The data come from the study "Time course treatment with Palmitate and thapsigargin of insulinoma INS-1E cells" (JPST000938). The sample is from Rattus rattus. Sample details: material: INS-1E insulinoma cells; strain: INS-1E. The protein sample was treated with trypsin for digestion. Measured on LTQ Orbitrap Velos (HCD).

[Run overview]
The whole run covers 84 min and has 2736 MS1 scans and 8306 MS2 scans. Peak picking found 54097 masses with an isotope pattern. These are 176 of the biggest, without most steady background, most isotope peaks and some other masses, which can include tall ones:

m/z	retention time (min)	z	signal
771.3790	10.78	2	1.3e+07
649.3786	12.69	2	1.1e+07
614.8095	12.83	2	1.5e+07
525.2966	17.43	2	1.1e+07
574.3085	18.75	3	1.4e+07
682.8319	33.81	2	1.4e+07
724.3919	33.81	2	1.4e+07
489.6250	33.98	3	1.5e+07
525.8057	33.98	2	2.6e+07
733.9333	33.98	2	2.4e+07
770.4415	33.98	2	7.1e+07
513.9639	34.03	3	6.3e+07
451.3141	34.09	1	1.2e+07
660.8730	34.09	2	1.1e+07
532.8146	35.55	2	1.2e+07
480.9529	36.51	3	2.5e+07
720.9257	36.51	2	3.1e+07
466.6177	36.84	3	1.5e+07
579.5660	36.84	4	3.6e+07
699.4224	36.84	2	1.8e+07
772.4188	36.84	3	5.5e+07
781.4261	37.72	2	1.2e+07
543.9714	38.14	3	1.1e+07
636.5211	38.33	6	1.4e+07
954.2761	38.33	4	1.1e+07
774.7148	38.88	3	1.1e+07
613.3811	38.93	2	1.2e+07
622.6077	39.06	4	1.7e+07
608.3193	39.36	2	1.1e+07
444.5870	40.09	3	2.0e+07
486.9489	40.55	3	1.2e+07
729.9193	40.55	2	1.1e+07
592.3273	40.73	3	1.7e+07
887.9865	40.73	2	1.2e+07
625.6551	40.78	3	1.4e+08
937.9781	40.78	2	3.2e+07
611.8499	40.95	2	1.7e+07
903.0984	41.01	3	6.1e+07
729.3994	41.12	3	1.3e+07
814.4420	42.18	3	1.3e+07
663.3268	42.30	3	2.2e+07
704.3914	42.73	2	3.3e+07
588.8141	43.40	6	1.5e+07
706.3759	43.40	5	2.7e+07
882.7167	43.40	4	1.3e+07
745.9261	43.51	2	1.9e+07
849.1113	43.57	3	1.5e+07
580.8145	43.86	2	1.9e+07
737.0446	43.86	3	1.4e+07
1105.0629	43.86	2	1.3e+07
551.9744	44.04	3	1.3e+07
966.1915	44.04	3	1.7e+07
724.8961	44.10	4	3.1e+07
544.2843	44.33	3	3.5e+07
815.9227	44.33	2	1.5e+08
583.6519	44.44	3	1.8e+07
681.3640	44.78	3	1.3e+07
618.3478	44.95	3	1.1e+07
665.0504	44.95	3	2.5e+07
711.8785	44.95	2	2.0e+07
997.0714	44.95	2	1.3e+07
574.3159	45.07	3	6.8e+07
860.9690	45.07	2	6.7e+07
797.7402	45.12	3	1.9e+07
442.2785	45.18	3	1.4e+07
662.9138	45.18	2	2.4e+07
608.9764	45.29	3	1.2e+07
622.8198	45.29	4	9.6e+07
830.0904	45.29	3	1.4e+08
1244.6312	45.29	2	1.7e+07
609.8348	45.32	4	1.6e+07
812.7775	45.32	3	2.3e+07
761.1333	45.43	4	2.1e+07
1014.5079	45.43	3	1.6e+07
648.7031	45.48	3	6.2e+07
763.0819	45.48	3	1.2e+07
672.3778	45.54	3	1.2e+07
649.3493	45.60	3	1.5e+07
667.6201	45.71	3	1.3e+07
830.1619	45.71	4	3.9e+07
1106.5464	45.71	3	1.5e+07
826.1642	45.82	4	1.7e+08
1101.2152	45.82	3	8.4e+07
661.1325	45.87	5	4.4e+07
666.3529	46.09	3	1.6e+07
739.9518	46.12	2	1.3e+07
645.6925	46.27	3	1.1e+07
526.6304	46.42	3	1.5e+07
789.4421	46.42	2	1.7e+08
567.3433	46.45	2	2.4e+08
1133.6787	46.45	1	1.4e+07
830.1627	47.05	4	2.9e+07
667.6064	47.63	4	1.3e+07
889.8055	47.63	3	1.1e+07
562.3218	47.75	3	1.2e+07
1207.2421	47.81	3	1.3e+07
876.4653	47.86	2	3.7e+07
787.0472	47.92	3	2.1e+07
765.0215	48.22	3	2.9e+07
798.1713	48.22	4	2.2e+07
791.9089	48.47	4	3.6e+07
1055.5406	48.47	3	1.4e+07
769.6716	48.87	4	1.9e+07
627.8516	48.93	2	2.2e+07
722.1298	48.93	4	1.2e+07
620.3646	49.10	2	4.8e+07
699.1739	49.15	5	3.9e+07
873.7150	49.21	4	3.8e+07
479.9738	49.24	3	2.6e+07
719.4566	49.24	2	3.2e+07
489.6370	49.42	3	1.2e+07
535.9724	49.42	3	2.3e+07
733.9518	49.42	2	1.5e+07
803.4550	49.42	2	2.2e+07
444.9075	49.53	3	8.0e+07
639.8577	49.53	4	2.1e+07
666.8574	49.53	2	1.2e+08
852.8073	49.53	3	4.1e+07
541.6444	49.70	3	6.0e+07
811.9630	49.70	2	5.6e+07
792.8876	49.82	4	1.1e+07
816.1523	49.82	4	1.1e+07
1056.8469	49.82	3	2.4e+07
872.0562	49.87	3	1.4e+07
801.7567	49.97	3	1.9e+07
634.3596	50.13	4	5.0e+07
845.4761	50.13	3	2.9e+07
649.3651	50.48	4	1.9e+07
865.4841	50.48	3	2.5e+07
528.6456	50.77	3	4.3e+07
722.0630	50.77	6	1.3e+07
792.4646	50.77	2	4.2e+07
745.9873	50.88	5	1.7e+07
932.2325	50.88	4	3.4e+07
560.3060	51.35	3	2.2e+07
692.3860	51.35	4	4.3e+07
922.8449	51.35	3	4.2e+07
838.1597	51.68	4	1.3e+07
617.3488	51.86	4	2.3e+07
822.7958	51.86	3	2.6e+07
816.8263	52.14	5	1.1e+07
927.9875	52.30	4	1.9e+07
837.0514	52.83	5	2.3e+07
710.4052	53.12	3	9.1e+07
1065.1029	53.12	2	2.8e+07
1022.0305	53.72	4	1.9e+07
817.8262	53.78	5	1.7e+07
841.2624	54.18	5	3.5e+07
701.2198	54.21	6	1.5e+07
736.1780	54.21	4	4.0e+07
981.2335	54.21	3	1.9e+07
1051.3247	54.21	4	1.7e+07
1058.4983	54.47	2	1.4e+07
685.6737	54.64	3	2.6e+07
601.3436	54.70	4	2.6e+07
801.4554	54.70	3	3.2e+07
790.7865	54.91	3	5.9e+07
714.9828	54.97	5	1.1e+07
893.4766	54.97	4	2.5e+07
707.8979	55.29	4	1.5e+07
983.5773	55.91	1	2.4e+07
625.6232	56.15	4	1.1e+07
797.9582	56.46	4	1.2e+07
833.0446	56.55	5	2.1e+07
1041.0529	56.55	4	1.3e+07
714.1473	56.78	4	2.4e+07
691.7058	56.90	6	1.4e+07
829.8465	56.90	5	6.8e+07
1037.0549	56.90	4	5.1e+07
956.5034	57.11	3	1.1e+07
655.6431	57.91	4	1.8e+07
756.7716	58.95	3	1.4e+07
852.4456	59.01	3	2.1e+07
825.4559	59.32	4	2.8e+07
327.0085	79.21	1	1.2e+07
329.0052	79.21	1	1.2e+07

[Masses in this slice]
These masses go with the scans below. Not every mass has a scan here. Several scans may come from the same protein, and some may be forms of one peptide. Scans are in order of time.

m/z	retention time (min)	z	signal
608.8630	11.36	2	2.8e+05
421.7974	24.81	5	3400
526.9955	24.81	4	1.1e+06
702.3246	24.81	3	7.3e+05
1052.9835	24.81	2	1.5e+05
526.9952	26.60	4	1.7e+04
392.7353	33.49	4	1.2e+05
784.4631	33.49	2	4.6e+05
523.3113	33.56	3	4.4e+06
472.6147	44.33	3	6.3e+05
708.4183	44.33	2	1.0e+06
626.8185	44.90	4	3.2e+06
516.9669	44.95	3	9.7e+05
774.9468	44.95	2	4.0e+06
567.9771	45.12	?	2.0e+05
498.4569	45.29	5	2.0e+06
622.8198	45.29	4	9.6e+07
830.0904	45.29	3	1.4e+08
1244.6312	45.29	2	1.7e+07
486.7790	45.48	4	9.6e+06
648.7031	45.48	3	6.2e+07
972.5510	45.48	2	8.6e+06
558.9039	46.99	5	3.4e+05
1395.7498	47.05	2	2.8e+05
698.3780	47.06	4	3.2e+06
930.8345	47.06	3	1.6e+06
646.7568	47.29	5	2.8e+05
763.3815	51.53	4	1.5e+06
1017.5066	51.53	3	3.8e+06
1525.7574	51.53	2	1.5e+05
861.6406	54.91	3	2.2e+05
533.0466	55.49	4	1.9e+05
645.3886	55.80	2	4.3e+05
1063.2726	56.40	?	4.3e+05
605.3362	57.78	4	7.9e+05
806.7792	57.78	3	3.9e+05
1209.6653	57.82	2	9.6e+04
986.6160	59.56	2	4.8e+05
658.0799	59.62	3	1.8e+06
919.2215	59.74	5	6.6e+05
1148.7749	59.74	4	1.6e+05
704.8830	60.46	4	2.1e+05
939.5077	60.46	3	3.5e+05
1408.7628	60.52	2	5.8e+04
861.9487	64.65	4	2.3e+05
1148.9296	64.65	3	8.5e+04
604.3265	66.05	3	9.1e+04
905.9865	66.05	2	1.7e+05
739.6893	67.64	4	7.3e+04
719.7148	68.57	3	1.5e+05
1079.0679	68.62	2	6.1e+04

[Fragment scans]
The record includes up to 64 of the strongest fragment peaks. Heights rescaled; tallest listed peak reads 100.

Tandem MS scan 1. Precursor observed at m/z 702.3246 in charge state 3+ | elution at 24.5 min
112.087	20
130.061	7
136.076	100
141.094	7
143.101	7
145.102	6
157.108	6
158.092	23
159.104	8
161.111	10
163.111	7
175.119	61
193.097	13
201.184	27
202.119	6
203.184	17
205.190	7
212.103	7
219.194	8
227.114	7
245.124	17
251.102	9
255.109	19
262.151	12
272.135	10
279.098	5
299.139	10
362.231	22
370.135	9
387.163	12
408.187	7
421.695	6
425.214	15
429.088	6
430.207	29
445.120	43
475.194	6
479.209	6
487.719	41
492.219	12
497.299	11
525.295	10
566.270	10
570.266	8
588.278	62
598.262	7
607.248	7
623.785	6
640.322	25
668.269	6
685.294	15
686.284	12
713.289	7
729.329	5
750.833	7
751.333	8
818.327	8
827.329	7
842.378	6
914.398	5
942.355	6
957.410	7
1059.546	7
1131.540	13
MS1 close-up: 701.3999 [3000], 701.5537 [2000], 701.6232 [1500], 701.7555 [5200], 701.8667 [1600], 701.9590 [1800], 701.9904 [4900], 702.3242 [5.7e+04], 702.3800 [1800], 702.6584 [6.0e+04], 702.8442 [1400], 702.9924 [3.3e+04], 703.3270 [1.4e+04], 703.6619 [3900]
Fragment annotation: 112.09 immonium R-NH3 | 136.08 immonium Y | 157.11 y1-H2O | 158.09 y1-NH3 | 175.12 y1 | 245.12 y2-NH3 | 251.10 int. YS | 262.15 y2 | 272.14 int. DR | 279.10 int. YD | 362.23 b1 | 387.16 int. DDR | 408.19 y3-NH3 | 421.70 y6-NH3(2+) | 425.21 y3 | 430.21 y6(2+) | 479.21 y7-NH3(2+) | 487.72 y7(2+) | 492.22 int. YDRG | 497.30 a2 | 525.30 b2 | 566.27 b7(2+) | 570.27 y4-H2O | 588.28 y4 | 598.26 int. RDYY | 623.79 b8(2+) | 640.32 b3 | 685.29 y5-H2O | 686.28 y5-NH3 | 750.83 b10-NH3(2+) | 751.33 b10-NH3(2+) isotope | 842.38 y6-NH3 | 957.41 y7-NH3 | 1131.54 b7
Top hit: (+304.21)-GYDRGYDDRDYYSR
Confidence: very strong

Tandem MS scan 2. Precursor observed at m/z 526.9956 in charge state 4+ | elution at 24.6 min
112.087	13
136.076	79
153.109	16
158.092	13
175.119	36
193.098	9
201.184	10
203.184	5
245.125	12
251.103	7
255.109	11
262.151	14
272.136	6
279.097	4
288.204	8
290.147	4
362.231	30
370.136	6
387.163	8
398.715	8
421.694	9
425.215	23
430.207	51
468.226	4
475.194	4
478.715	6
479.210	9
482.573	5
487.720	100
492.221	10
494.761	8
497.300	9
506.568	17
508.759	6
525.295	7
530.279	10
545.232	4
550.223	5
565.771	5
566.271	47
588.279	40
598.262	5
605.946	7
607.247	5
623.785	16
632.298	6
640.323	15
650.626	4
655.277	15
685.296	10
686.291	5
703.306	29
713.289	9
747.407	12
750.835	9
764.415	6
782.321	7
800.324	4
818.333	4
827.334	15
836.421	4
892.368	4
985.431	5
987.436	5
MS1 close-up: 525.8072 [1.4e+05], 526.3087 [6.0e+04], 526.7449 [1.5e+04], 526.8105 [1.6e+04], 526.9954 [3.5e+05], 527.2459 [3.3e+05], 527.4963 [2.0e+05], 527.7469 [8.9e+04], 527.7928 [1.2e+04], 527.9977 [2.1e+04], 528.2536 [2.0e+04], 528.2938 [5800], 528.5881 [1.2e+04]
Same neutral mass as scan 1, in a different charge state and at about the same time. Recurring here: scan 1's b7(2+), b8(2+), y1, y2, y3, y4, y6(2+) and y7(2+).
Fragment annotation: 112.09 immonium R-NH3 | 136.08 immonium Y | 158.09 y1-NH3 | 175.12 y1 | 245.13 y2-NH3 | 251.10 int. YS | 262.15 y2 | 272.14 int. DR | 279.10 int. YD | 362.23 b1 | 387.16 int. DDR | 398.72 b4(2+) | 421.69 y6-NH3(2+) | 425.22 y3 | 430.21 y6(2+) | 468.23 b9(3+) | 478.72 y7-H2O(2+) | 479.21 y7-NH3(2+) | 487.72 y7(2+) | 492.22 int. YDRG | 497.30 a2 | 506.57 b10(3+) | 508.76 b6(2+) | 525.30 b2 | 545.23 y8(2+) | 550.22 int. YDDR | 566.27 b7(2+) | 588.28 y4 | 598.26 int. RDYY | 623.79 b8(2+) | 640.32 b3 | 655.28 y10(2+) | 685.30 y5-H2O | 686.29 y5-H2O isotope | 703.31 y5 | 750.84 b10-NH3(2+) | 782.32 y12-NH3(2+) | 836.42 b5-NH3
Top hit: (+304.21)-GYDRGYDDRDYYSR
Confidence: very strong

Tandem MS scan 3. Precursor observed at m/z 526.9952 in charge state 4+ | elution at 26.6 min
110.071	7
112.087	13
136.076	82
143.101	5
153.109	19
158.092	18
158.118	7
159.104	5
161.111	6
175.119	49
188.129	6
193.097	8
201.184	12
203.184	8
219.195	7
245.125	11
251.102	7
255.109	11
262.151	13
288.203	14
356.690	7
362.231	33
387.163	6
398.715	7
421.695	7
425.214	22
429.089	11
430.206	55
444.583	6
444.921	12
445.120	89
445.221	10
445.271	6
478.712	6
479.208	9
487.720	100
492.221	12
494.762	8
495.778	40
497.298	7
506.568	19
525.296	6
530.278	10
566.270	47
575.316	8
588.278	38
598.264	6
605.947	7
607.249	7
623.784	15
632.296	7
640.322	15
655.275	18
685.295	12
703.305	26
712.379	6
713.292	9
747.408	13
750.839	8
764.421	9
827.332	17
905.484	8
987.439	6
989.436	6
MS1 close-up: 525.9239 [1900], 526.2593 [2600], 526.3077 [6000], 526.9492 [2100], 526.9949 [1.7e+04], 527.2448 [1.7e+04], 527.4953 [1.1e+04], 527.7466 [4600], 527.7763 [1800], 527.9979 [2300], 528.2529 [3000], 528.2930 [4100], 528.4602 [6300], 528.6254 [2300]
Same neutral mass as scan 1, at another charge, but 2 min later. The peaks in common include scan 1's b7(2+), b8(2+), y1, y2, y3, y4, y6(2+) and y7(2+).
Fragment annotation: 112.09 immonium R-NH3 | 136.08 immonium Y | 158.09 y1-NH3 | 175.12 y1 | 245.13 y2-NH3 | 251.10 int. YS | 262.15 y2 | 362.23 b1 | 387.16 int. DDR | 398.72 b4(2+) | 421.70 y6-NH3(2+) | 425.21 y3 | 430.21 y6(2+) | 478.71 y7-H2O(2+) | 479.21 y7-NH3(2+) | 487.72 y7(2+) | 492.22 int. YDRG | 497.30 a2 | 506.57 b10(3+) | 525.30 b2 | 566.27 b7(2+) | 588.28 y4 | 598.26 int. RDYY | 623.78 b8(2+) | 640.32 b3 | 655.28 y10(2+) | 685.30 y5-H2O | 703.31 y5 | 750.84 b10-NH3(2+)
Top hit: (+304.21)-GYDRGYDDRDYYSR
Confidence: very strong

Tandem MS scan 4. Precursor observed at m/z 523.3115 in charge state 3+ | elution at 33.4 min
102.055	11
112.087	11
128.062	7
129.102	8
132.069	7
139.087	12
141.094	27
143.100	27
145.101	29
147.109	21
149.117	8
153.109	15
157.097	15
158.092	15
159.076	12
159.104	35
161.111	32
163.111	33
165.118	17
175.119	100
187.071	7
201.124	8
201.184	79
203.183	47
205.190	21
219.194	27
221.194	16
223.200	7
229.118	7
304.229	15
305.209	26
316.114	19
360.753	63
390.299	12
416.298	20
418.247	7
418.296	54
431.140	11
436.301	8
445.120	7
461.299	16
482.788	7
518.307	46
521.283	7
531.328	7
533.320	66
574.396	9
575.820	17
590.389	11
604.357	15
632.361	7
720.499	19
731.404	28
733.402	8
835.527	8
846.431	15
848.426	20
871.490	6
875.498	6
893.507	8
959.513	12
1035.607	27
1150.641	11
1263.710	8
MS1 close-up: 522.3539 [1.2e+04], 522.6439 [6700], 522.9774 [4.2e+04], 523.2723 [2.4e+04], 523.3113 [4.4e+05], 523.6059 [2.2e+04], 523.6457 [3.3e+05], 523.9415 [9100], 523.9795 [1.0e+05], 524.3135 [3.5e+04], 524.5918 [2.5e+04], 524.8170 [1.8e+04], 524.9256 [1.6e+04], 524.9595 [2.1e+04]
Fragment annotation: 102.06 immonium E | 112.09 immonium R-NH3 | 158.09 y1-NH3 | 175.12 y1 | 305.21 intact tag | 316.11 int. N(+0.98)AE | 360.75 y3(2+) | 390.30 a1 | 418.30 b1 | 431.14 int. N(+0.98)AED | 482.79 y5(2+) | 518.31 y6(2+) | 533.32 b2 | 575.82 y7(2+) | 590.39 y2-NH3 | 604.36 b3 | 720.50 y3 | 733.40 b4 | 835.53 y4 | 848.43 b5 | 1035.61 y6 | 1150.64 y7
Top hit: (+304.21)-LN(+0.98)AEDIK(+304.21)R
Confidence: very strong

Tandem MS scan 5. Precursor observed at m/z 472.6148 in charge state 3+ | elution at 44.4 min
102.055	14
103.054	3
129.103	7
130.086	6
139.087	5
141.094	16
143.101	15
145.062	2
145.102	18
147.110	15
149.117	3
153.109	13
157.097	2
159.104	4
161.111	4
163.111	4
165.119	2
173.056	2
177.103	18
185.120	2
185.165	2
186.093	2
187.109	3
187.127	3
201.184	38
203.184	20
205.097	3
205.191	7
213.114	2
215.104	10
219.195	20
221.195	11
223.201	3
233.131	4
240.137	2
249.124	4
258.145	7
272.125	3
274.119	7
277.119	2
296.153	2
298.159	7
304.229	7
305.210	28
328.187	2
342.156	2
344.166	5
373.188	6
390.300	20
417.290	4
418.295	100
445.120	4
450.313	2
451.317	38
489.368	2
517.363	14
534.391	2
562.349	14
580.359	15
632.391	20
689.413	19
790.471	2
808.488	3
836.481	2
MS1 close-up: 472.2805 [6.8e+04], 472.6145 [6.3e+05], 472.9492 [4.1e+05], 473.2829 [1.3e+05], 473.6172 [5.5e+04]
Fragment annotation: 102.06 immonium E | 272.13 int. VDG | 305.21 intact tag | 390.30 a1 | 418.30 b1 | 451.32 y1 | 489.37 a2 | 517.36 b2 | 562.35 y2-H2O | 580.36 y2 | 632.39 b3 | 689.41 b4 | 808.49 a5 | 836.48 b5
Top hit: (+304.21)-IVDGFEK(+304.21)
Confidence: very strong

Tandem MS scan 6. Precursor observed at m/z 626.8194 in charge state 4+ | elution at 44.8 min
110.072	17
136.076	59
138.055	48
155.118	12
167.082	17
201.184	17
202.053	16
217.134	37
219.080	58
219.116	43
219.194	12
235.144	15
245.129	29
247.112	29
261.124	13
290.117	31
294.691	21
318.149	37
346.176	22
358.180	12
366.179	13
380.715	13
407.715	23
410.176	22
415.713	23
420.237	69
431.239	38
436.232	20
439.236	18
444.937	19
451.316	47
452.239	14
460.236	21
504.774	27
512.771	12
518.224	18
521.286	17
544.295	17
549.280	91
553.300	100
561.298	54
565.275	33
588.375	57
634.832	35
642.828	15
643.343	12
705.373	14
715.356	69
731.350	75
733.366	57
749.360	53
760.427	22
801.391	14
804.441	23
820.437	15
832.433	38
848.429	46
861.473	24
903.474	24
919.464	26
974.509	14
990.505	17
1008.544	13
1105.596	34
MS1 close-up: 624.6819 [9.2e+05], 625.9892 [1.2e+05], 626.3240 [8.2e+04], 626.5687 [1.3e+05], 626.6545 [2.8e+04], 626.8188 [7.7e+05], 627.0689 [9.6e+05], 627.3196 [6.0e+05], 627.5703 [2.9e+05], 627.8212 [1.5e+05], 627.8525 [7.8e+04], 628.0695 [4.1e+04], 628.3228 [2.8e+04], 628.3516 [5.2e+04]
Fragment annotation: no ion series assigned
Top hit: not identified

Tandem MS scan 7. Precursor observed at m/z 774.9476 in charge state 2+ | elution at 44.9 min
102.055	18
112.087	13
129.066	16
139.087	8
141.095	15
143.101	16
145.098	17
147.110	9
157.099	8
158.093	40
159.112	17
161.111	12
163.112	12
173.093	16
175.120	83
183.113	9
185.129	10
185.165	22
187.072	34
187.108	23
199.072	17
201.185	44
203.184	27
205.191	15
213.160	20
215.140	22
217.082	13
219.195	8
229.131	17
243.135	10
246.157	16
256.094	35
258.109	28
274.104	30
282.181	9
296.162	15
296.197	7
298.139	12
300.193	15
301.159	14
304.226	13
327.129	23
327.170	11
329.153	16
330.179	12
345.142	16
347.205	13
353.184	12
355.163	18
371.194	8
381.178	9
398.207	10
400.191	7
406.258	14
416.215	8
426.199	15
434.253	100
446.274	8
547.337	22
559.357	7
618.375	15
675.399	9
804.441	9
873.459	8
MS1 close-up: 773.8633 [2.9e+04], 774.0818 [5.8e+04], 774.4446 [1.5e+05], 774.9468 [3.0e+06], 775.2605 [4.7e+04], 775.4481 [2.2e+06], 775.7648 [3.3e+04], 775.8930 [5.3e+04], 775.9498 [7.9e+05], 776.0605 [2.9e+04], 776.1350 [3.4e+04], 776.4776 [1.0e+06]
Fragment annotation: 102.06 immonium E | 112.09 immonium R-NH3 | 158.09 y1-NH3 | 175.12 y1 | 229.13 y2-NH3 | 246.16 y2 | 256.09 int. GES-H2O | 258.11 int. AGE | 274.10 int. GES | 282.18 int. SVL-H2O | 300.19 int. SVL | 330.18 y3-NH3 | 345.14 int. AGES | 347.21 y3 | 371.19 int. IAGE | 406.26 a1 | 434.25 b1 | 446.27 y4 | 547.34 b2 | 559.36 y5 | 618.38 b3 | 675.40 b4 | 804.44 b5 | 873.46 b6-H2O
Top hit: (+304.21)-EIAGESVLVTAR
Confidence: very strong

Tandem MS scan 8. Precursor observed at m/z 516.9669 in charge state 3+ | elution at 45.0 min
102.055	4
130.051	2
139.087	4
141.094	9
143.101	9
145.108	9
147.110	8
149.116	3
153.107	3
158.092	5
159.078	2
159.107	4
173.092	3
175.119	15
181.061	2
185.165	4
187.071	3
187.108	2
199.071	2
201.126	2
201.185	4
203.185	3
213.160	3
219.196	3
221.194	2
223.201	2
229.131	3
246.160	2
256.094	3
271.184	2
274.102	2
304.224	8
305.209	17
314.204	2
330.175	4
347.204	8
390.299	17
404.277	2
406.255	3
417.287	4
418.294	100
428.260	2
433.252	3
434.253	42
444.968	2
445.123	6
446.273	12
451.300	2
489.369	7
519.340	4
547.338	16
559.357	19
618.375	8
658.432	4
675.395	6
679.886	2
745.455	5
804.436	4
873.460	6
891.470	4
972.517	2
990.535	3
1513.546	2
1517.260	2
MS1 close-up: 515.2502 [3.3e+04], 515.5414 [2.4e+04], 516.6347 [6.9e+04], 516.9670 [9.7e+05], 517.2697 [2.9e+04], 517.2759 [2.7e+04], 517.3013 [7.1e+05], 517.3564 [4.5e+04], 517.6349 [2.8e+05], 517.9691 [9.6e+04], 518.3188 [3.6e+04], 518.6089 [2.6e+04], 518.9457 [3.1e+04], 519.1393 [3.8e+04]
The same neutral mass as scan 7, in a different charge state and at about the same time. Shared peaks include that scan's b3, b4, b5, y1, y2, y3, y4 and y5.
Fragment annotation: 102.06 immonium E | 158.09 y1-NH3 | 175.12 y1 | 229.13 y2-NH3 | 246.16 y2 | 256.09 int. GES-H2O | 274.10 int. GES | 305.21 intact tag | 314.20 int. LVT | 330.18 y3-NH3 | 347.20 y3 | 406.26 a1 | 428.26 y4-H2O | 434.25 b1 | 446.27 y4 | 519.34 a2 | 547.34 b2 | 559.36 y5 | 618.38 b3 | 658.43 y6 | 675.40 b4 | 745.46 y7 | 804.44 b5 | 873.46 b6-H2O | 891.47 b6 | 972.52 b7-H2O | 990.54 b7
Top hit: (+304.21)-EIAGESVLVTAR
Confidence: very strong

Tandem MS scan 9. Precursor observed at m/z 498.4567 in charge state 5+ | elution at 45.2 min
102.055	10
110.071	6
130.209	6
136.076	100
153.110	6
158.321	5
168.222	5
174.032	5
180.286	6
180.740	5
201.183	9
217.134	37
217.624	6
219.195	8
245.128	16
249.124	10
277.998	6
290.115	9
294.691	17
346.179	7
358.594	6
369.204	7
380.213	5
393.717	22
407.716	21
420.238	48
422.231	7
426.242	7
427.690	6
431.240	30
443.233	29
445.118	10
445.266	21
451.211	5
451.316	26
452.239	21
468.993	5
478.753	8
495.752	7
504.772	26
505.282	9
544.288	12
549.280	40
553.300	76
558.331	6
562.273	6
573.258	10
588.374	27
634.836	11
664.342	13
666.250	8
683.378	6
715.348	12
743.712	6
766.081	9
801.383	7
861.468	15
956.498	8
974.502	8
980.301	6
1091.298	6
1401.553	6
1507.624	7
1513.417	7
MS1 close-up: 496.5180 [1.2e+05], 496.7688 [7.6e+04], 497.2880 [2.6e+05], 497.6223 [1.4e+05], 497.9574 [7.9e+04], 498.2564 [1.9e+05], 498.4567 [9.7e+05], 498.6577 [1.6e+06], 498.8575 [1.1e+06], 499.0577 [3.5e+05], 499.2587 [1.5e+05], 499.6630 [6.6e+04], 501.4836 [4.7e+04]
Fragment annotation: 102.06 immonium E | 110.07 immonium H | 136.08 immonium Y | 217.13 int. PF-CO | 245.13 int. PF | 249.12 int. FT | 290.12 int. AAM(+15.99) | 294.69 y2(2+) | 346.18 int. PFT | 369.20 y7(3+) | 420.24 b1 | 422.23 y5-H2O(2+) | 431.24 y5(2+) | 451.32 y1 | 504.77 y6(2+) | 505.28 y6(2+) isotope | 544.29 y7-H2O(2+) | 549.28 b2 | 553.30 y7(2+) | 588.37 y2 | 634.84 y8(2+) | 715.35 b4-H2O | 861.47 y5 | 956.50 b7-H2O | 974.50 b7
Top hit: (+304.21)-DEPSVAAM(+15.99)VYPFTGDHK(+304.21)
Confidence: very strong

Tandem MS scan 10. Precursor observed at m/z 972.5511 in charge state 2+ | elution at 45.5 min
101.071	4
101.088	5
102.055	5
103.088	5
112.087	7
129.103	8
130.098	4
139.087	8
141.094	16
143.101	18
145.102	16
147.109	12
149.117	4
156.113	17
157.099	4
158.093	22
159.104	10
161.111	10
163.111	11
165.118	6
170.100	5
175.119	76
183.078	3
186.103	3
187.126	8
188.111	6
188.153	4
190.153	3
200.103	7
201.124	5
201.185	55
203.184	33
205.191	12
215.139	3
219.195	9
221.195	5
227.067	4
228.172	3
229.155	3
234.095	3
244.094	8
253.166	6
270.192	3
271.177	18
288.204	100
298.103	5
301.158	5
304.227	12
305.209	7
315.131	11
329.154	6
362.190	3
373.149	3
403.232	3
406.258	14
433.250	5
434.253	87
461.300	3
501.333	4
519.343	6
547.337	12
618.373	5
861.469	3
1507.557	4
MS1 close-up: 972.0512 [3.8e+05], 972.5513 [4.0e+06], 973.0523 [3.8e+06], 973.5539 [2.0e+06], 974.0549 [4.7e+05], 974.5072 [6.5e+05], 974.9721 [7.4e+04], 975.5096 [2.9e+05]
Fragment annotation: 101.07 immonium Q | 102.06 immonium E | 112.09 immonium R-NH3 | 158.09 y1-NH3 | 175.12 y1 | 200.10 int. AQ | 244.09 int. QD | 270.19 y2-H2O | 271.18 y2-NH3 | 288.20 y2 | 305.21 intact tag | 315.13 int. AQD | 403.23 y3 | 406.26 a1 | 434.25 b1 | 519.34 a2 | 547.34 b2 | 618.37 b3 | 861.47 b5
Top hit: (+304.21)-EIAQDFK(+304.21)TDLR
Confidence: very strong

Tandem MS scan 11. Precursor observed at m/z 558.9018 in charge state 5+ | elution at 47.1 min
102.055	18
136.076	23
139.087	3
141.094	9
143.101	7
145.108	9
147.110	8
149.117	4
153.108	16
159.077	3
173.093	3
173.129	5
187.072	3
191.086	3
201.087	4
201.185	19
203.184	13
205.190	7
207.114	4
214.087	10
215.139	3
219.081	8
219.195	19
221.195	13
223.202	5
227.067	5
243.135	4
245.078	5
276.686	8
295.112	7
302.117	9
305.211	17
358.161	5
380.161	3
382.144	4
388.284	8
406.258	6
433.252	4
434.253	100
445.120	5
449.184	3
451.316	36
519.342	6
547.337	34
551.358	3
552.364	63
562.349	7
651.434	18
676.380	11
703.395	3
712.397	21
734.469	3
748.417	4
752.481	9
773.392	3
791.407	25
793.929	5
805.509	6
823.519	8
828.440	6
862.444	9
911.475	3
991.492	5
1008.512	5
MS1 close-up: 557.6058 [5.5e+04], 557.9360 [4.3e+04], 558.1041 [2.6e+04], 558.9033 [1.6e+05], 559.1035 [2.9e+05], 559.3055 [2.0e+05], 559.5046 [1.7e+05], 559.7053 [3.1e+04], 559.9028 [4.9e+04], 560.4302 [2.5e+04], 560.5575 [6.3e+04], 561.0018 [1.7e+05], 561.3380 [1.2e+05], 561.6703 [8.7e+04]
Fragment annotation: 102.06 immonium E | 136.08 immonium Y | 159.08 int. DA-CO | 173.09 int. AT | 187.07 int. DA | 191.09 int. M(+15.99)A-CO | 201.09 int. AE | 215.14 int. IE-CO | 219.08 int. M(+15.99)A | 227.07 int. ED-H2O | 243.14 int. IE | 245.08 int. ED | 276.69 y2(2+) | 295.11 int. FM(+15.99) | 305.21 intact tag | 358.16 int. IED | 382.14 int. SFM(+15.99) | 406.26 a1 | 434.25 b1 | 451.32 y1 | 519.34 a2 | 547.34 b2 | 552.36 y2 | 562.35 int. EK(+304.21) | 651.43 y3 | 676.38 b3 | 703.40 b7-H2O(2+) | 712.40 b7(2+) | 734.47 y4-H2O | 748.42 int. DAEK(+304.21) | 752.48 y4 | 773.39 b4-H2O | 791.41 b4 | 793.93 b8(2+) | 805.51 y5-H2O | 823.52 y5 | 828.44 b9-H2O(2+) | 862.44 b5 | 991.49 b6
Top hit: (+304.21)-EIEDAEK(+304.21)YSFM(+15.99)ATVTK(+304.21)
Confidence: strong

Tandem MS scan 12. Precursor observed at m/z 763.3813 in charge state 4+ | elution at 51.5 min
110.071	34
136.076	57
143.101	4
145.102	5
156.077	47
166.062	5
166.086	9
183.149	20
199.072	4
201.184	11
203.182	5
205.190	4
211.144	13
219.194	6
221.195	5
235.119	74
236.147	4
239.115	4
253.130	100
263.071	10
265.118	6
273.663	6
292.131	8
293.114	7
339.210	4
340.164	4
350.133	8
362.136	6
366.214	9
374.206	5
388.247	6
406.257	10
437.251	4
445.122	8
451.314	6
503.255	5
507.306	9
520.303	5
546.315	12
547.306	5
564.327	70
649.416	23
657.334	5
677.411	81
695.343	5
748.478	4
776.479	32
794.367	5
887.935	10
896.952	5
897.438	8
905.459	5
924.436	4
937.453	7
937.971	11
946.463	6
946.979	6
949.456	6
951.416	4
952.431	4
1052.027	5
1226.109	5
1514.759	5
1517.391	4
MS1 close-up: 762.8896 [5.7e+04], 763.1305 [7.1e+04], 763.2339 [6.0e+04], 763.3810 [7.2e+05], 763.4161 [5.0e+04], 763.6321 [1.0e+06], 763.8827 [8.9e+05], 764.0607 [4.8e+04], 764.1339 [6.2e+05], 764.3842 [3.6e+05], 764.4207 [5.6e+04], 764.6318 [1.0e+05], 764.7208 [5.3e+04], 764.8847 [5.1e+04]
Fragment annotation: 110.07 immonium H | 136.08 immonium Y | 156.08 y1 | 183.15 int. PI-CO | 211.14 int. PI | 235.12 y2-H2O | 239.12 int. TH | 253.13 y2 | 263.07 int. M(+15.99)D | 265.12 int. YE-CO | 292.13 int. GYA | 293.11 int. YE | 340.16 int. THT | 350.13 int. YEG | 362.14 int. VM(+15.99)D | 366.21 y3 | 374.21 int. PIY | 406.26 b1 | 437.25 y4 | 503.26 int. PIYE | 507.31 b2 | 546.32 b3-H2O | 564.33 b3 | 649.42 a4 | 657.33 y6 | 677.41 b4 | 748.48 a5 | 776.48 b5 | 887.94 b15-H2O(2+) | 896.95 b15(2+) | 937.45 b16-H2O(2+) | 937.97 b16-H2O(2+) isotope | 946.46 b16(2+) | 946.98 b16(2+) isotope | 949.46 y8 | 1226.11 b21(2+)
Top hit: (+304.21)-TTGIVM(+15.99)DSGDGVTHTVPIYEGYALPH
Confidence: strong
Also possible: (+304.21)-TTGIVMDSGDGVTH(+15.99)TVPIYEGYALPH - very weak

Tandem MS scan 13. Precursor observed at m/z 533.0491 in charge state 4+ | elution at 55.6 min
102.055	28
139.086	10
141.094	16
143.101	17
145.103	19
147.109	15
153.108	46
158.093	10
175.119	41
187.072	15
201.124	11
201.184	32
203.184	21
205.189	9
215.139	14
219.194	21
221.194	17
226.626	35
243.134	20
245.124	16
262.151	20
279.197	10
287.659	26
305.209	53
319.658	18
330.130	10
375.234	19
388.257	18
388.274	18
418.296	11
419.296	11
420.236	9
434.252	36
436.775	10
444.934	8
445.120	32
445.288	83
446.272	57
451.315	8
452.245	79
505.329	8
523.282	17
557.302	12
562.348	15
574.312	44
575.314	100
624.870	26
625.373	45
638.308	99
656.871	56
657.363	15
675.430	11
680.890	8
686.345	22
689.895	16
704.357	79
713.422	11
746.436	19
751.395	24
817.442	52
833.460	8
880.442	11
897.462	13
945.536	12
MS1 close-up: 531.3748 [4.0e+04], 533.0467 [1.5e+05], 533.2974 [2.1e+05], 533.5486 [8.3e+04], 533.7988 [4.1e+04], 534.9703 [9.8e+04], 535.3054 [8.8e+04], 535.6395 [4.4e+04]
Fragment annotation: 102.06 immonium E | 158.09 y1-NH3 | 175.12 y1 | 187.07 int. AD | 201.12 int. LS | 215.14 int. LE-CO | 243.13 int. LE | 245.12 y2-NH3 | 262.15 y2 | 305.21 intact tag | 330.13 int. EEA | 375.23 y3 | 420.24 y12(4+) | 446.27 y4 | 452.25 b1 | 523.28 b2 | 557.30 y5-H2O | 562.35 int. EK(+304.21) | 574.31 b3-CH4SO | 575.31 y5 | 625.37 y8(2+) | 638.31 b3 | 656.87 b6(2+) | 657.36 b6(2+) isotope | 675.43 int. LEK(+304.21) | 680.89 y9-H2O(2+) | 686.35 y6-H2O | 689.90 y9(2+) | 704.36 y6 | 746.44 y10(2+) | 751.40 b4 | 817.44 y7 | 833.46 b9-H2O(2+) | 880.44 b5
Top hit: (+304.21)-M(+15.99)ADLEK(+304.21)LEEALSR
Confidence: very strong

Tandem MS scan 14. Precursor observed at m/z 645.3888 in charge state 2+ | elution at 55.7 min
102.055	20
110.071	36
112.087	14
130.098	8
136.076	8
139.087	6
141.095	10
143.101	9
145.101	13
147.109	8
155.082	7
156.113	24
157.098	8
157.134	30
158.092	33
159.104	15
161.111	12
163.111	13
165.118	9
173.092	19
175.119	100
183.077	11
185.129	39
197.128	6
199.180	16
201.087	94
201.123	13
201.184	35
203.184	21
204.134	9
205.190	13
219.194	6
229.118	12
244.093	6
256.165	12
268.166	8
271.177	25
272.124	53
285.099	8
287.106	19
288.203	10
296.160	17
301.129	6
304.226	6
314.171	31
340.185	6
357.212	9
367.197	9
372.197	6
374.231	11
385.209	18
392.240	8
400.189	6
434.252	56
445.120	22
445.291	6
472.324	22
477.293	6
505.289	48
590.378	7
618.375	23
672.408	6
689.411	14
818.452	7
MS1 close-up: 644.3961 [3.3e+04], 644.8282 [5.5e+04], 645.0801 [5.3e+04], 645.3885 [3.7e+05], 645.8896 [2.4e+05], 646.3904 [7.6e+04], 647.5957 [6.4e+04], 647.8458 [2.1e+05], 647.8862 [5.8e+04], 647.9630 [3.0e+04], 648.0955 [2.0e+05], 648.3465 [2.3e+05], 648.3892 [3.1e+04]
Fragment annotation: 102.06 immonium E | 112.09 immonium R-NH3 | 158.09 y1-NH3 | 175.12 y1 | 256.17 int. AIA | 271.18 y2-NH3 | 272.12 int. AEA | 288.20 y2 | 296.16 int. IAE-H2O | 314.17 int. IAE | 385.21 int. AIAE | 434.25 b1 | 472.32 y4 | 477.29 a2 | 505.29 b2 | 590.38 a3 | 618.38 b3 | 672.41 y6 | 689.41 b4 | 818.45 b5
Top hit: (+304.21)-EAIAEALLR
Confidence: very strong

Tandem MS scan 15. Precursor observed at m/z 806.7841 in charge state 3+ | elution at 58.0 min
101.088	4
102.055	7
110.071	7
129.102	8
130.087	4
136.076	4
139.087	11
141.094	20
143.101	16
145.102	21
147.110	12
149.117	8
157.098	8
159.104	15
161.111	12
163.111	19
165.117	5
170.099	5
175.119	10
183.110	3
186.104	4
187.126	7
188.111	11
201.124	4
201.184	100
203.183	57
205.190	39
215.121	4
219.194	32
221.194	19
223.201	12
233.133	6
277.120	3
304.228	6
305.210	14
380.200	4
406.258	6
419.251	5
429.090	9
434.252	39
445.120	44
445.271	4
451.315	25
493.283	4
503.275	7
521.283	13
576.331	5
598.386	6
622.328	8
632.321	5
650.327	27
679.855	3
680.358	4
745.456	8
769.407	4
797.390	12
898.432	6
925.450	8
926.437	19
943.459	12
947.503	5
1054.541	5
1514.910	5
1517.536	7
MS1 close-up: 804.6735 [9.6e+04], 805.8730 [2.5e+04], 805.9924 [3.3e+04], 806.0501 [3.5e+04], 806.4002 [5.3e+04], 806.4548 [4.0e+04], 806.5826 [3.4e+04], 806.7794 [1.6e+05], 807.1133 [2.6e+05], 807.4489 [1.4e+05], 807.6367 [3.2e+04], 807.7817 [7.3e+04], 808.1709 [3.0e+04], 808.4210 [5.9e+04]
Fragment annotation: 102.06 immonium E | 305.21 intact tag | 406.26 a1 | 434.25 b1 | 451.32 y1 | 493.28 a2 | 503.28 b2-H2O | 521.28 b2 | 598.39 y2 | 622.33 a3 | 632.32 b3-H2O | 650.33 b3 | 745.46 y3 | 769.41 a4 | 797.39 b4 | 898.43 a5 | 926.44 b5 | 947.50 y5
Top hit: (+304.21)-ESEFEK(+304.21)LSDFFK(+304.21)
Confidence: very strong

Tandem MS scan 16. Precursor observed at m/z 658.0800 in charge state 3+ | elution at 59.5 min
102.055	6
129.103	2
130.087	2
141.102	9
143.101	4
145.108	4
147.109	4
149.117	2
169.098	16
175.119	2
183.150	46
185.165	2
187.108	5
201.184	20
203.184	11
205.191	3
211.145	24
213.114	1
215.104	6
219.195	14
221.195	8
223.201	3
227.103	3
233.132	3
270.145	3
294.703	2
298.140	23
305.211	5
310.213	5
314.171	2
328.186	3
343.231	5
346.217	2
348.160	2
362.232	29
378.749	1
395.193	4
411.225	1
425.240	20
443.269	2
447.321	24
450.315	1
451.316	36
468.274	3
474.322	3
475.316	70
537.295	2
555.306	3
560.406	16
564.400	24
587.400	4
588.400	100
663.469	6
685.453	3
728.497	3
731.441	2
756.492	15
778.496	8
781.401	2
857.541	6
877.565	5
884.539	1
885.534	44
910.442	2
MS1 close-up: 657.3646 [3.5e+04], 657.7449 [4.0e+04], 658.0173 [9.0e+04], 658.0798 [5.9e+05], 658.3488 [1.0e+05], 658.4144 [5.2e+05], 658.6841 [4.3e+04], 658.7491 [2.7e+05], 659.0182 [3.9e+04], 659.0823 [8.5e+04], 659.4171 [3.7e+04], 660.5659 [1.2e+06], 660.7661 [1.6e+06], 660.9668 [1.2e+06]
Fragment annotation: 102.06 immonium E | 141.10 int. PA-CO | 169.10 int. PA | 183.15 int. LP-CO | 187.11 int. VD-CO | 211.15 int. LP | 215.10 int. VD | 227.10 int. EP | 298.14 int. PAE | 305.21 intact tag | 310.21 int. PIV | 314.17 int. VDV | 328.19 int. IVD | 362.23 b1 | 395.19 int. PAEP | 411.23 int. LPAE | 425.24 int. PIVD | 447.32 a2 | 451.32 y1 | 475.32 b2 | 560.41 a3 | 564.40 y2 | 588.40 b3 | 663.47 y3 | 685.45 b4 | 728.50 a5 | 756.49 b5 | 778.50 y4 | 857.54 a6 | 877.57 y5 | 885.53 b6
Top hit: (+304.21)-GLLPAEPIVDVLK(+304.21)
Confidence: very strong

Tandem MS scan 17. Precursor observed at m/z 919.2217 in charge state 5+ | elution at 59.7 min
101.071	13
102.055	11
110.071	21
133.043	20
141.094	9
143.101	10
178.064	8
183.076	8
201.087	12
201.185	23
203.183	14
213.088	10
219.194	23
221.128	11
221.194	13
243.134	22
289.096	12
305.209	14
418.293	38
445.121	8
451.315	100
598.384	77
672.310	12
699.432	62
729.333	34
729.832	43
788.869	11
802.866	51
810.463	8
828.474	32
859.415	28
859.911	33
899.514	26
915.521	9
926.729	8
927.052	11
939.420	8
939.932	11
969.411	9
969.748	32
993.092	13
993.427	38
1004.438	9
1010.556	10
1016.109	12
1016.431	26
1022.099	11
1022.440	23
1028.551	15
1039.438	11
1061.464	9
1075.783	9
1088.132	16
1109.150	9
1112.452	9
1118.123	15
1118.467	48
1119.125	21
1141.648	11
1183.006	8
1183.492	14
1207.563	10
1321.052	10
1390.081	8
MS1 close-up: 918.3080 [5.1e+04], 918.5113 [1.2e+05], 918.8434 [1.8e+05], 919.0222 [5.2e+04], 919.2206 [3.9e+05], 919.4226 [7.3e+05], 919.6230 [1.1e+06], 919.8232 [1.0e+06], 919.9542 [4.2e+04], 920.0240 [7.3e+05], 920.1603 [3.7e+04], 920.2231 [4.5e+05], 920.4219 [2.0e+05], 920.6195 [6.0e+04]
Fragment annotation: 101.07 immonium Q | 102.06 immonium E | 110.07 immonium H | 133.04 immonium C(cam) | 183.08 int. EA-H2O | 201.09 int. EA | 243.13 int. LE | 289.10 int. C(+57.02)Q | 305.21 intact tag | 418.29 b1 | 451.32 y1 | 598.38 y2 | 672.31 b8(2+) | 699.43 y3 | 729.33 b9(2+) | 729.83 b9(2+) isotope | 802.87 b10(2+) | 810.46 y4-H2O | 828.47 y4 | 859.42 b11(2+) | 859.91 b11(2+) isotope | 899.51 y5 | 926.73 b19(3+) | 927.05 b19(3+) isotope | 939.42 b12(2+) | 939.93 b12(2+) isotope | 969.41 b20(3+) | 993.09 b21(3+) | 993.43 b21(3+) isotope | 1010.56 y6-H2O | 1022.10 b22(3+) | 1022.44 b22(3+) isotope | 1028.55 y6 | 1061.46 b14(2+) | 1118.12 b24(3+) | 1118.47 b24(3+) isotope | 1141.65 y7 | 1183.01 b16(2+) | 1183.49 b16(2+) isotope | 1321.05 b18(2+)
Top hit: (+304.21)-IFSC(+57.02)SFC(+57.02)HNFLC(+57.02)EDDQFEHQASC(+57.02)QVLEAETFK(+304.21)
Confidence: very strong

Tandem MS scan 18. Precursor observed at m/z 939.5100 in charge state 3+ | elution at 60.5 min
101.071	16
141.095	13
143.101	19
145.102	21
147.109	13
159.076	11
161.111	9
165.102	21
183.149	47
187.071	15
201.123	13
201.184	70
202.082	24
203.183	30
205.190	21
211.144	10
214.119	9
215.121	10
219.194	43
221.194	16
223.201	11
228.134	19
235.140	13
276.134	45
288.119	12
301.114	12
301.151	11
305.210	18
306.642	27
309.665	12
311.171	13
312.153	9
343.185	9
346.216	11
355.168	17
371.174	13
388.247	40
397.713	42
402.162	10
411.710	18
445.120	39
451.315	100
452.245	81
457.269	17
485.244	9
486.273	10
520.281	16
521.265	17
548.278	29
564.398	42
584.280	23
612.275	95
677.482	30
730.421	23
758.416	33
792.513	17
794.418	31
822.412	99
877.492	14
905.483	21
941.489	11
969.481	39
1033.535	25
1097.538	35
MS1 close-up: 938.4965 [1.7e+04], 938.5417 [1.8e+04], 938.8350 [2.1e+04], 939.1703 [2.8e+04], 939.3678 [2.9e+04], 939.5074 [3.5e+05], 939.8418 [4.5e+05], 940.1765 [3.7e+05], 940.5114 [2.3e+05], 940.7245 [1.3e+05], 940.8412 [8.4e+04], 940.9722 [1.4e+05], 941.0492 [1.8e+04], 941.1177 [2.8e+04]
Fragment annotation: 101.07 immonium Q | 288.12 int. TGE | 301.11 int. GEN | 301.15 int. SNV | 305.21 intact tag | 371.17 int. C(+57.02)PI | 388.25 y4-NH3(2+) | 402.16 int. TGEN | 451.32 y1 | 452.25 b1 | 486.27 int. PIFQ | 548.28 b2-CH4SO | 564.40 y2 | 584.28 a2 | 612.28 b2 | 677.48 y3 | 758.42 b4-CH4SO | 792.51 y4 | 794.42 a4 | 822.41 b4 | 905.48 b5-CH4SO | 941.49 a5 | 969.48 b5 | 1033.54 b6-CH4SO | 1097.54 b6
Top hit: (+304.21)-M(+15.99)C(+57.02)PIFQISNVTGENLDLLK(+304.21)
Confidence: very strong

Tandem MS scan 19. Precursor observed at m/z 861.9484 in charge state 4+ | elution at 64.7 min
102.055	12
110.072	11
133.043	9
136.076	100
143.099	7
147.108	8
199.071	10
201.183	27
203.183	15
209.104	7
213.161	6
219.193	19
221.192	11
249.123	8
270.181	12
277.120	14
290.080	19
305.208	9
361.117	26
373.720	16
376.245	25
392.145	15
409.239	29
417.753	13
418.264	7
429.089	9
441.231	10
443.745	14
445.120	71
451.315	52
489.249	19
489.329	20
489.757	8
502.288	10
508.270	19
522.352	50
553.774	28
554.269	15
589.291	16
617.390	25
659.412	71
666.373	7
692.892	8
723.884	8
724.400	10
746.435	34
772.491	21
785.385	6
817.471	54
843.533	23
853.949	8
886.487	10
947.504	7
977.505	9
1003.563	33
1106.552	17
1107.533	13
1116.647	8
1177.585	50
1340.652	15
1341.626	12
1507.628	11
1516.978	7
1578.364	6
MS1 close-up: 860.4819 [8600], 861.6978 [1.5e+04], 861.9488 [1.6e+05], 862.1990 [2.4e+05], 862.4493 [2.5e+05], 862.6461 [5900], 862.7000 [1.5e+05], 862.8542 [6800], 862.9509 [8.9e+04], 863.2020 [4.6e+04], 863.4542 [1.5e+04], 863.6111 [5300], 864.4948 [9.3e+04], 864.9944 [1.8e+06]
Fragment annotation: 102.06 immonium E | 110.07 immonium H | 133.04 immonium C(cam) | 136.08 immonium Y | 209.10 int. HA | 213.16 int. LV | 249.12 int. FE-CO | 270.18 int. LVG | 277.12 int. FE | 290.08 int. C(+57.02)E | 305.21 intact tag | 361.12 int. EAC(+57.02) | 376.25 b1 | 392.15 int. FED | 451.32 y1 | 489.33 b2 | 502.29 y6(2+) | 522.35 y2 | 617.39 b3 | 659.41 y3 | 666.37 y9(2+) | 723.88 y10(2+) | 746.44 b4 | 772.49 y4 | 817.47 b5 | 843.53 y5 | 977.51 b6 | 1003.56 y6 | 1106.55 b7 | 1116.65 y7 | 1177.59 b8 | 1340.65 b9
Top hit: (+304.21)-ALQEAC(+57.02)EAYLVGLFEDTNLC(+57.02)AIHAK(+304.21)
Confidence: very strong

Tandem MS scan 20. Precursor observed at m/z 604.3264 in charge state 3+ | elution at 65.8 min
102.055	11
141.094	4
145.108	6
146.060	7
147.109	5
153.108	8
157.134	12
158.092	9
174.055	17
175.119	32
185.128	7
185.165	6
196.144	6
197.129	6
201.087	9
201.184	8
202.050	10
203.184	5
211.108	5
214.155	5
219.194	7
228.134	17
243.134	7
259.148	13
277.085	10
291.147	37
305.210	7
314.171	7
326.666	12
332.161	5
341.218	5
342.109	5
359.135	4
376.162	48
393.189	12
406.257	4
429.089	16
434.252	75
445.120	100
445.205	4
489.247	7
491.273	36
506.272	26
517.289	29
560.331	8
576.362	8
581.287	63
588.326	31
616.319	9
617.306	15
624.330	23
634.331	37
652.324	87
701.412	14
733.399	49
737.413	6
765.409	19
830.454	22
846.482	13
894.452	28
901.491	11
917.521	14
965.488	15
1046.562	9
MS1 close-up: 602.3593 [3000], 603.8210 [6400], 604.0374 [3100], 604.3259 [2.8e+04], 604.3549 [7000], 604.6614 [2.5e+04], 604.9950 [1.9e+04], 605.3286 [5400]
Fragment annotation: 102.06 immonium E | 157.13 int. AL-CO | 158.09 y1-NH3 | 175.12 y1 | 185.13 int. AL | 201.09 int. EA | 228.13 int. VQ | 243.13 int. LE | 305.21 intact tag | 314.17 int. ALE | 332.16 int. LW(+31.99) | 341.22 int. IVQ | 376.16 y2-NH3 | 393.19 y2 | 406.26 a1 | 434.25 b1 | 489.25 y3-NH3 | 506.27 y3 | 517.29 b2-CH4SO | 581.29 b2 | 588.33 b3-CH4SO | 616.32 y4-H2O | 617.31 y4-NH3 | 624.33 a3 | 634.33 y4 | 652.32 b3 | 701.41 b4-CH4SO | 733.40 y5 | 737.41 a4 | 765.41 b4 | 830.45 b5-CH4SO | 846.48 y6 | 894.45 b5 | 901.49 b6-CH4SO | 917.52 y7 | 965.49 b6 | 1046.56 y8
Top hit: (+304.21)-EM(+15.99)ALEAIVQLW(+31.99)R
Confidence: strong

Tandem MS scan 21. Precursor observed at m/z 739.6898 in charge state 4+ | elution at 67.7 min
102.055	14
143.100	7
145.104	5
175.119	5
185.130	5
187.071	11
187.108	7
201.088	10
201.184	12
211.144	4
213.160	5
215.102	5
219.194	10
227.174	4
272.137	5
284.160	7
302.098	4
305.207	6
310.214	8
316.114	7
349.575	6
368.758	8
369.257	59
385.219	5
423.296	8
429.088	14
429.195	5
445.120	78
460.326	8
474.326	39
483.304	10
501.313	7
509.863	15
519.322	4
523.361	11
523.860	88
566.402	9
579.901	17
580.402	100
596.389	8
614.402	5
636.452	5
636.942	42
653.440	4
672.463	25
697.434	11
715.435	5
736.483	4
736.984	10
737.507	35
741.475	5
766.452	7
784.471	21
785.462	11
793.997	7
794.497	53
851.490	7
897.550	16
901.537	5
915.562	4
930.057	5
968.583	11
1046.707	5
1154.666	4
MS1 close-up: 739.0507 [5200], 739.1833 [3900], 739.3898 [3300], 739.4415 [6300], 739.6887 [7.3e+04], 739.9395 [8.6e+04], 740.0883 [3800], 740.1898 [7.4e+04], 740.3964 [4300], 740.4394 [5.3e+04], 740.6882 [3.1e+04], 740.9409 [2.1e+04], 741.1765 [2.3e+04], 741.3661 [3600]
Fragment annotation: no ion series assigned
Top hit: unknown

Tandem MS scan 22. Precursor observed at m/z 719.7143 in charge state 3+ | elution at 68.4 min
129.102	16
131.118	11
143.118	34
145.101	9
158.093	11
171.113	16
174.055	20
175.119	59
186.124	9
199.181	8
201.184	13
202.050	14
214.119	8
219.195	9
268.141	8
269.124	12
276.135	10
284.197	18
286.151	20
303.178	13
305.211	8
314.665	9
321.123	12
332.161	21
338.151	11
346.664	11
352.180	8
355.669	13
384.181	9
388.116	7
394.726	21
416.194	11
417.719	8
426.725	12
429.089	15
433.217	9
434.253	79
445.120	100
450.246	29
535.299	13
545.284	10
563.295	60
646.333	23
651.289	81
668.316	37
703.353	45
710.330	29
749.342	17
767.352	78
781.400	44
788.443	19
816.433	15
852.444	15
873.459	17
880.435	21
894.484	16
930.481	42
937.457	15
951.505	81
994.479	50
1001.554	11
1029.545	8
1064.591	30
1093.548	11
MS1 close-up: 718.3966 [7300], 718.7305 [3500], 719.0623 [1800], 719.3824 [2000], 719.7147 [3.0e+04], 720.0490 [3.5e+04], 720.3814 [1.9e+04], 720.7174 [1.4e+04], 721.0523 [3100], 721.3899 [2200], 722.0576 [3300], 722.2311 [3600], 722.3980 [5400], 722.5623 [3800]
Fragment annotation: 143.12 int. GI-CO | 158.09 y1-NH3 | 171.11 int. GI | 175.12 y1 | 214.12 int. GGV | 276.14 int. FQ | 284.20 int. LGL | 286.15 y2-NH3 | 303.18 y2 | 305.21 intact tag | 332.16 int. LW(+31.99) | 433.22 y3-NH3 | 434.25 b1 | 450.25 y3 | 535.30 a2 | 545.28 b2-H2O | 563.30 b2 | 646.33 b3-CH4SO | 651.29 y4-NH3 | 668.32 y4 | 703.35 b4-CH4SO | 710.33 b3 | 749.34 b4-H2O | 767.35 b4 | 781.40 y5 | 816.43 b5-CH4SO | 852.44 a5 | 873.46 b6-CH4SO | 880.44 b5 | 894.48 y6 | 930.48 b7-CH4SO | 937.46 b6 | 951.51 y7 | 994.48 b7 | 1029.55 b8-CH4SO | 1064.59 y8 | 1093.55 b8
Top hit: (+304.21)-EEM(+15.99)GIGGVLGLLW(+31.99)FQR
Confidence: strong

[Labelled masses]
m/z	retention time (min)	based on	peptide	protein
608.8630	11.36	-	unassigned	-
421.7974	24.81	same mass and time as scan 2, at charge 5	(+304.21)-GYDRGYDDRDYYSR	Tra2b
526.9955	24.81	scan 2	(+304.21)-GYDRGYDDRDYYSR	Tra2b
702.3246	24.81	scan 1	(+304.21)-GYDRGYDDRDYYSR	Tra2b
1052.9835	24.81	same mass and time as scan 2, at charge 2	(+304.21)-GYDRGYDDRDYYSR	Tra2b
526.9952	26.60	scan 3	(+304.21)-GYDRGYDDRDYYSR	Tra2b
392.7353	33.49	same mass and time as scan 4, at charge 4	(+304.21)-LN(+0.98)AEDIK(+304.21)R	Acly
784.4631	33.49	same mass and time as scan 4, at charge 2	(+304.21)-LN(+0.98)AEDIK(+304.21)R	Acly
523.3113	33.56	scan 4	(+304.21)-LN(+0.98)AEDIK(+304.21)R	Acly
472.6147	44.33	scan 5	(+304.21)-IVDGFEK(+304.21)	Tacc3
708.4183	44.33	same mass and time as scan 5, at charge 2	(+304.21)-IVDGFEK(+304.21)	Tacc3
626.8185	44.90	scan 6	unassigned	-
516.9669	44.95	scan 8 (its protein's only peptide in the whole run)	(+304.21)-EIAGESVLVTAR	Tmem219 (rests on one peptide)
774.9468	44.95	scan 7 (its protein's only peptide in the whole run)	(+304.21)-EIAGESVLVTAR	Tmem219 (rests on one peptide)
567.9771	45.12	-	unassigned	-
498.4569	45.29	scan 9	(+304.21)-DEPSVAAM(+15.99)VYPFTGDHK(+304.21)	Acly
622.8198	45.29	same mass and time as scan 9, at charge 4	(+304.21)-DEPSVAAM(+15.99)VYPFTGDHK(+304.21)	Acly
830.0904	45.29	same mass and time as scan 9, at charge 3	(+304.21)-DEPSVAAM(+15.99)VYPFTGDHK(+304.21)	Acly
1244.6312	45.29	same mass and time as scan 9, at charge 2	(+304.21)-DEPSVAAM(+15.99)VYPFTGDHK(+304.21)	Acly
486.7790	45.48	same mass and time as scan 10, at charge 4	(+304.21)-EIAQDFK(+304.21)TDLR	Histone H3.1 (Q6LED0) (or a close relative)
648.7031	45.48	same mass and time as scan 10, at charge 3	(+304.21)-EIAQDFK(+304.21)TDLR	Histone H3.1 (Q6LED0) (or a close relative)
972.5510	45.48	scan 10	(+304.21)-EIAQDFK(+304.21)TDLR	Histone H3.1 (Q6LED0) (or a close relative)
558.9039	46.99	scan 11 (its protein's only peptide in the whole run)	(+304.21)-EIEDAEK(+304.21)YSFM(+15.99)ATVTK(+304.21)	Ahcyl1 (rests on one peptide)
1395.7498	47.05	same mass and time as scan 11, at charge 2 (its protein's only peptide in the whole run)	(+304.21)-EIEDAEK(+304.21)YSFM(+15.99)ATVTK(+304.21)	Ahcyl1 (rests on one peptide)
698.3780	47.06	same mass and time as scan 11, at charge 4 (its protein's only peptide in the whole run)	(+304.21)-EIEDAEK(+304.21)YSFM(+15.99)ATVTK(+304.21)	Ahcyl1 (rests on one peptide)
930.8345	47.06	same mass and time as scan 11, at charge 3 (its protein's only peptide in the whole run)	(+304.21)-EIEDAEK(+304.21)YSFM(+15.99)ATVTK(+304.21)	Ahcyl1 (rests on one peptide)
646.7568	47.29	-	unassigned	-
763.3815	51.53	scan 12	(+304.21)-TTGIVM(+15.99)DSGDGVTHTVPIYEGYALPH (site uncertain)	Actg1 (or a close relative)
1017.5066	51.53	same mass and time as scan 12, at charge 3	(+304.21)-TTGIVM(+15.99)DSGDGVTHTVPIYEGYALPH (site uncertain)	Actg1 (or a close relative)
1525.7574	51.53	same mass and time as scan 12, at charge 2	(+304.21)-TTGIVM(+15.99)DSGDGVTHTVPIYEGYALPH (site uncertain)	Actg1 (or a close relative)
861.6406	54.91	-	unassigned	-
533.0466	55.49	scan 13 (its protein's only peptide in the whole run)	(+304.21)-M(+15.99)ADLEK(+304.21)LEEALSR	Luzp1 (rests on one peptide)
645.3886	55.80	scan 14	(+304.21)-EAIAEALLR	Sphkap
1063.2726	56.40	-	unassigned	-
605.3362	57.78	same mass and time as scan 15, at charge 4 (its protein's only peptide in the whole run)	(+304.21)-ESEFEK(+304.21)LSDFFK(+304.21)	Ssrp1 (rests on one peptide)
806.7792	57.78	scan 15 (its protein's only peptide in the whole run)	(+304.21)-ESEFEK(+304.21)LSDFFK(+304.21)	Ssrp1 (rests on one peptide)
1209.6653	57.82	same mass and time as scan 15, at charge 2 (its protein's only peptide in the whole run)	(+304.21)-ESEFEK(+304.21)LSDFFK(+304.21)	Ssrp1 (rests on one peptide)
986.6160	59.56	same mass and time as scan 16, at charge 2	(+304.21)-GLLPAEPIVDVLK(+304.21)	Tacc3
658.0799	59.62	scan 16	(+304.21)-GLLPAEPIVDVLK(+304.21)	Tacc3
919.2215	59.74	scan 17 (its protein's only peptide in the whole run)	(+304.21)-IFSC(+57.02)SFC(+57.02)HNFLC(+57.02)EDDQFEHQASC(+57.02)QVLEAETFK(+304.21)	Zfp330 (rests on one peptide)
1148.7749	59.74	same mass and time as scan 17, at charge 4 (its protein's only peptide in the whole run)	(+304.21)-IFSC(+57.02)SFC(+57.02)HNFLC(+57.02)EDDQFEHQASC(+57.02)QVLEAETFK(+304.21)	Zfp330 (rests on one peptide)
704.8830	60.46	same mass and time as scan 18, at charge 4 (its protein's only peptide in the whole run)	(+304.21)-M(+15.99)C(+57.02)PIFQISNVTGENLDLLK(+304.21)	Gtpbp1 (rests on one peptide)
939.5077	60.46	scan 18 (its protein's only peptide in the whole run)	(+304.21)-M(+15.99)C(+57.02)PIFQISNVTGENLDLLK(+304.21)	Gtpbp1 (rests on one peptide)
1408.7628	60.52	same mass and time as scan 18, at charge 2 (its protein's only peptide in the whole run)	(+304.21)-M(+15.99)C(+57.02)PIFQISNVTGENLDLLK(+304.21)	Gtpbp1 (rests on one peptide)
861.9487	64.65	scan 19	(+304.21)-ALQEAC(+57.02)EAYLVGLFEDTNLC(+57.02)AIHAK(+304.21)	Histone H3.1 (Q6LED0)
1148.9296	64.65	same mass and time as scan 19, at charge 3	(+304.21)-ALQEAC(+57.02)EAYLVGLFEDTNLC(+57.02)AIHAK(+304.21)	Histone H3.1 (Q6LED0)
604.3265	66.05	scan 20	(+304.21)-EM(+15.99)ALEAIVQLW(+31.99)R	Gbf1
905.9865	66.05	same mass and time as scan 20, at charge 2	(+304.21)-EM(+15.99)ALEAIVQLW(+31.99)R	Gbf1
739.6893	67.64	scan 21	unassigned	-
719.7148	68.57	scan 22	(+304.21)-EEM(+15.99)GIGGVLGLLW(+31.99)FQR	Acly
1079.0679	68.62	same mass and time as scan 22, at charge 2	(+304.21)-EEM(+15.99)GIGGVLGLLW(+31.99)FQR	Acly

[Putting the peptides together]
- Scans 4, 9 and 22: 3 peptides of ATP-citrate synthase (Acly, P16638, Rattus norvegicus). These scans cover residues 160-167, 521-537 and 864-879 of its 1100 residues.
- Scans 5 and 16: 2 peptides of Transforming, acidic coiled-coil containing protein 3 (Tacc3, A0A8I5Y652, Rattus norvegicus). These scans cover residues 485-497 and 534-540 of its 698 residues.
- Scans 10 and 19: 2 peptides of Histone H3.1 (Q6LED0, Rattus norvegicus). These scans cover residues 74-84 and 92-116 of its 136 residues. 1 of the peptides could also come from a close relative.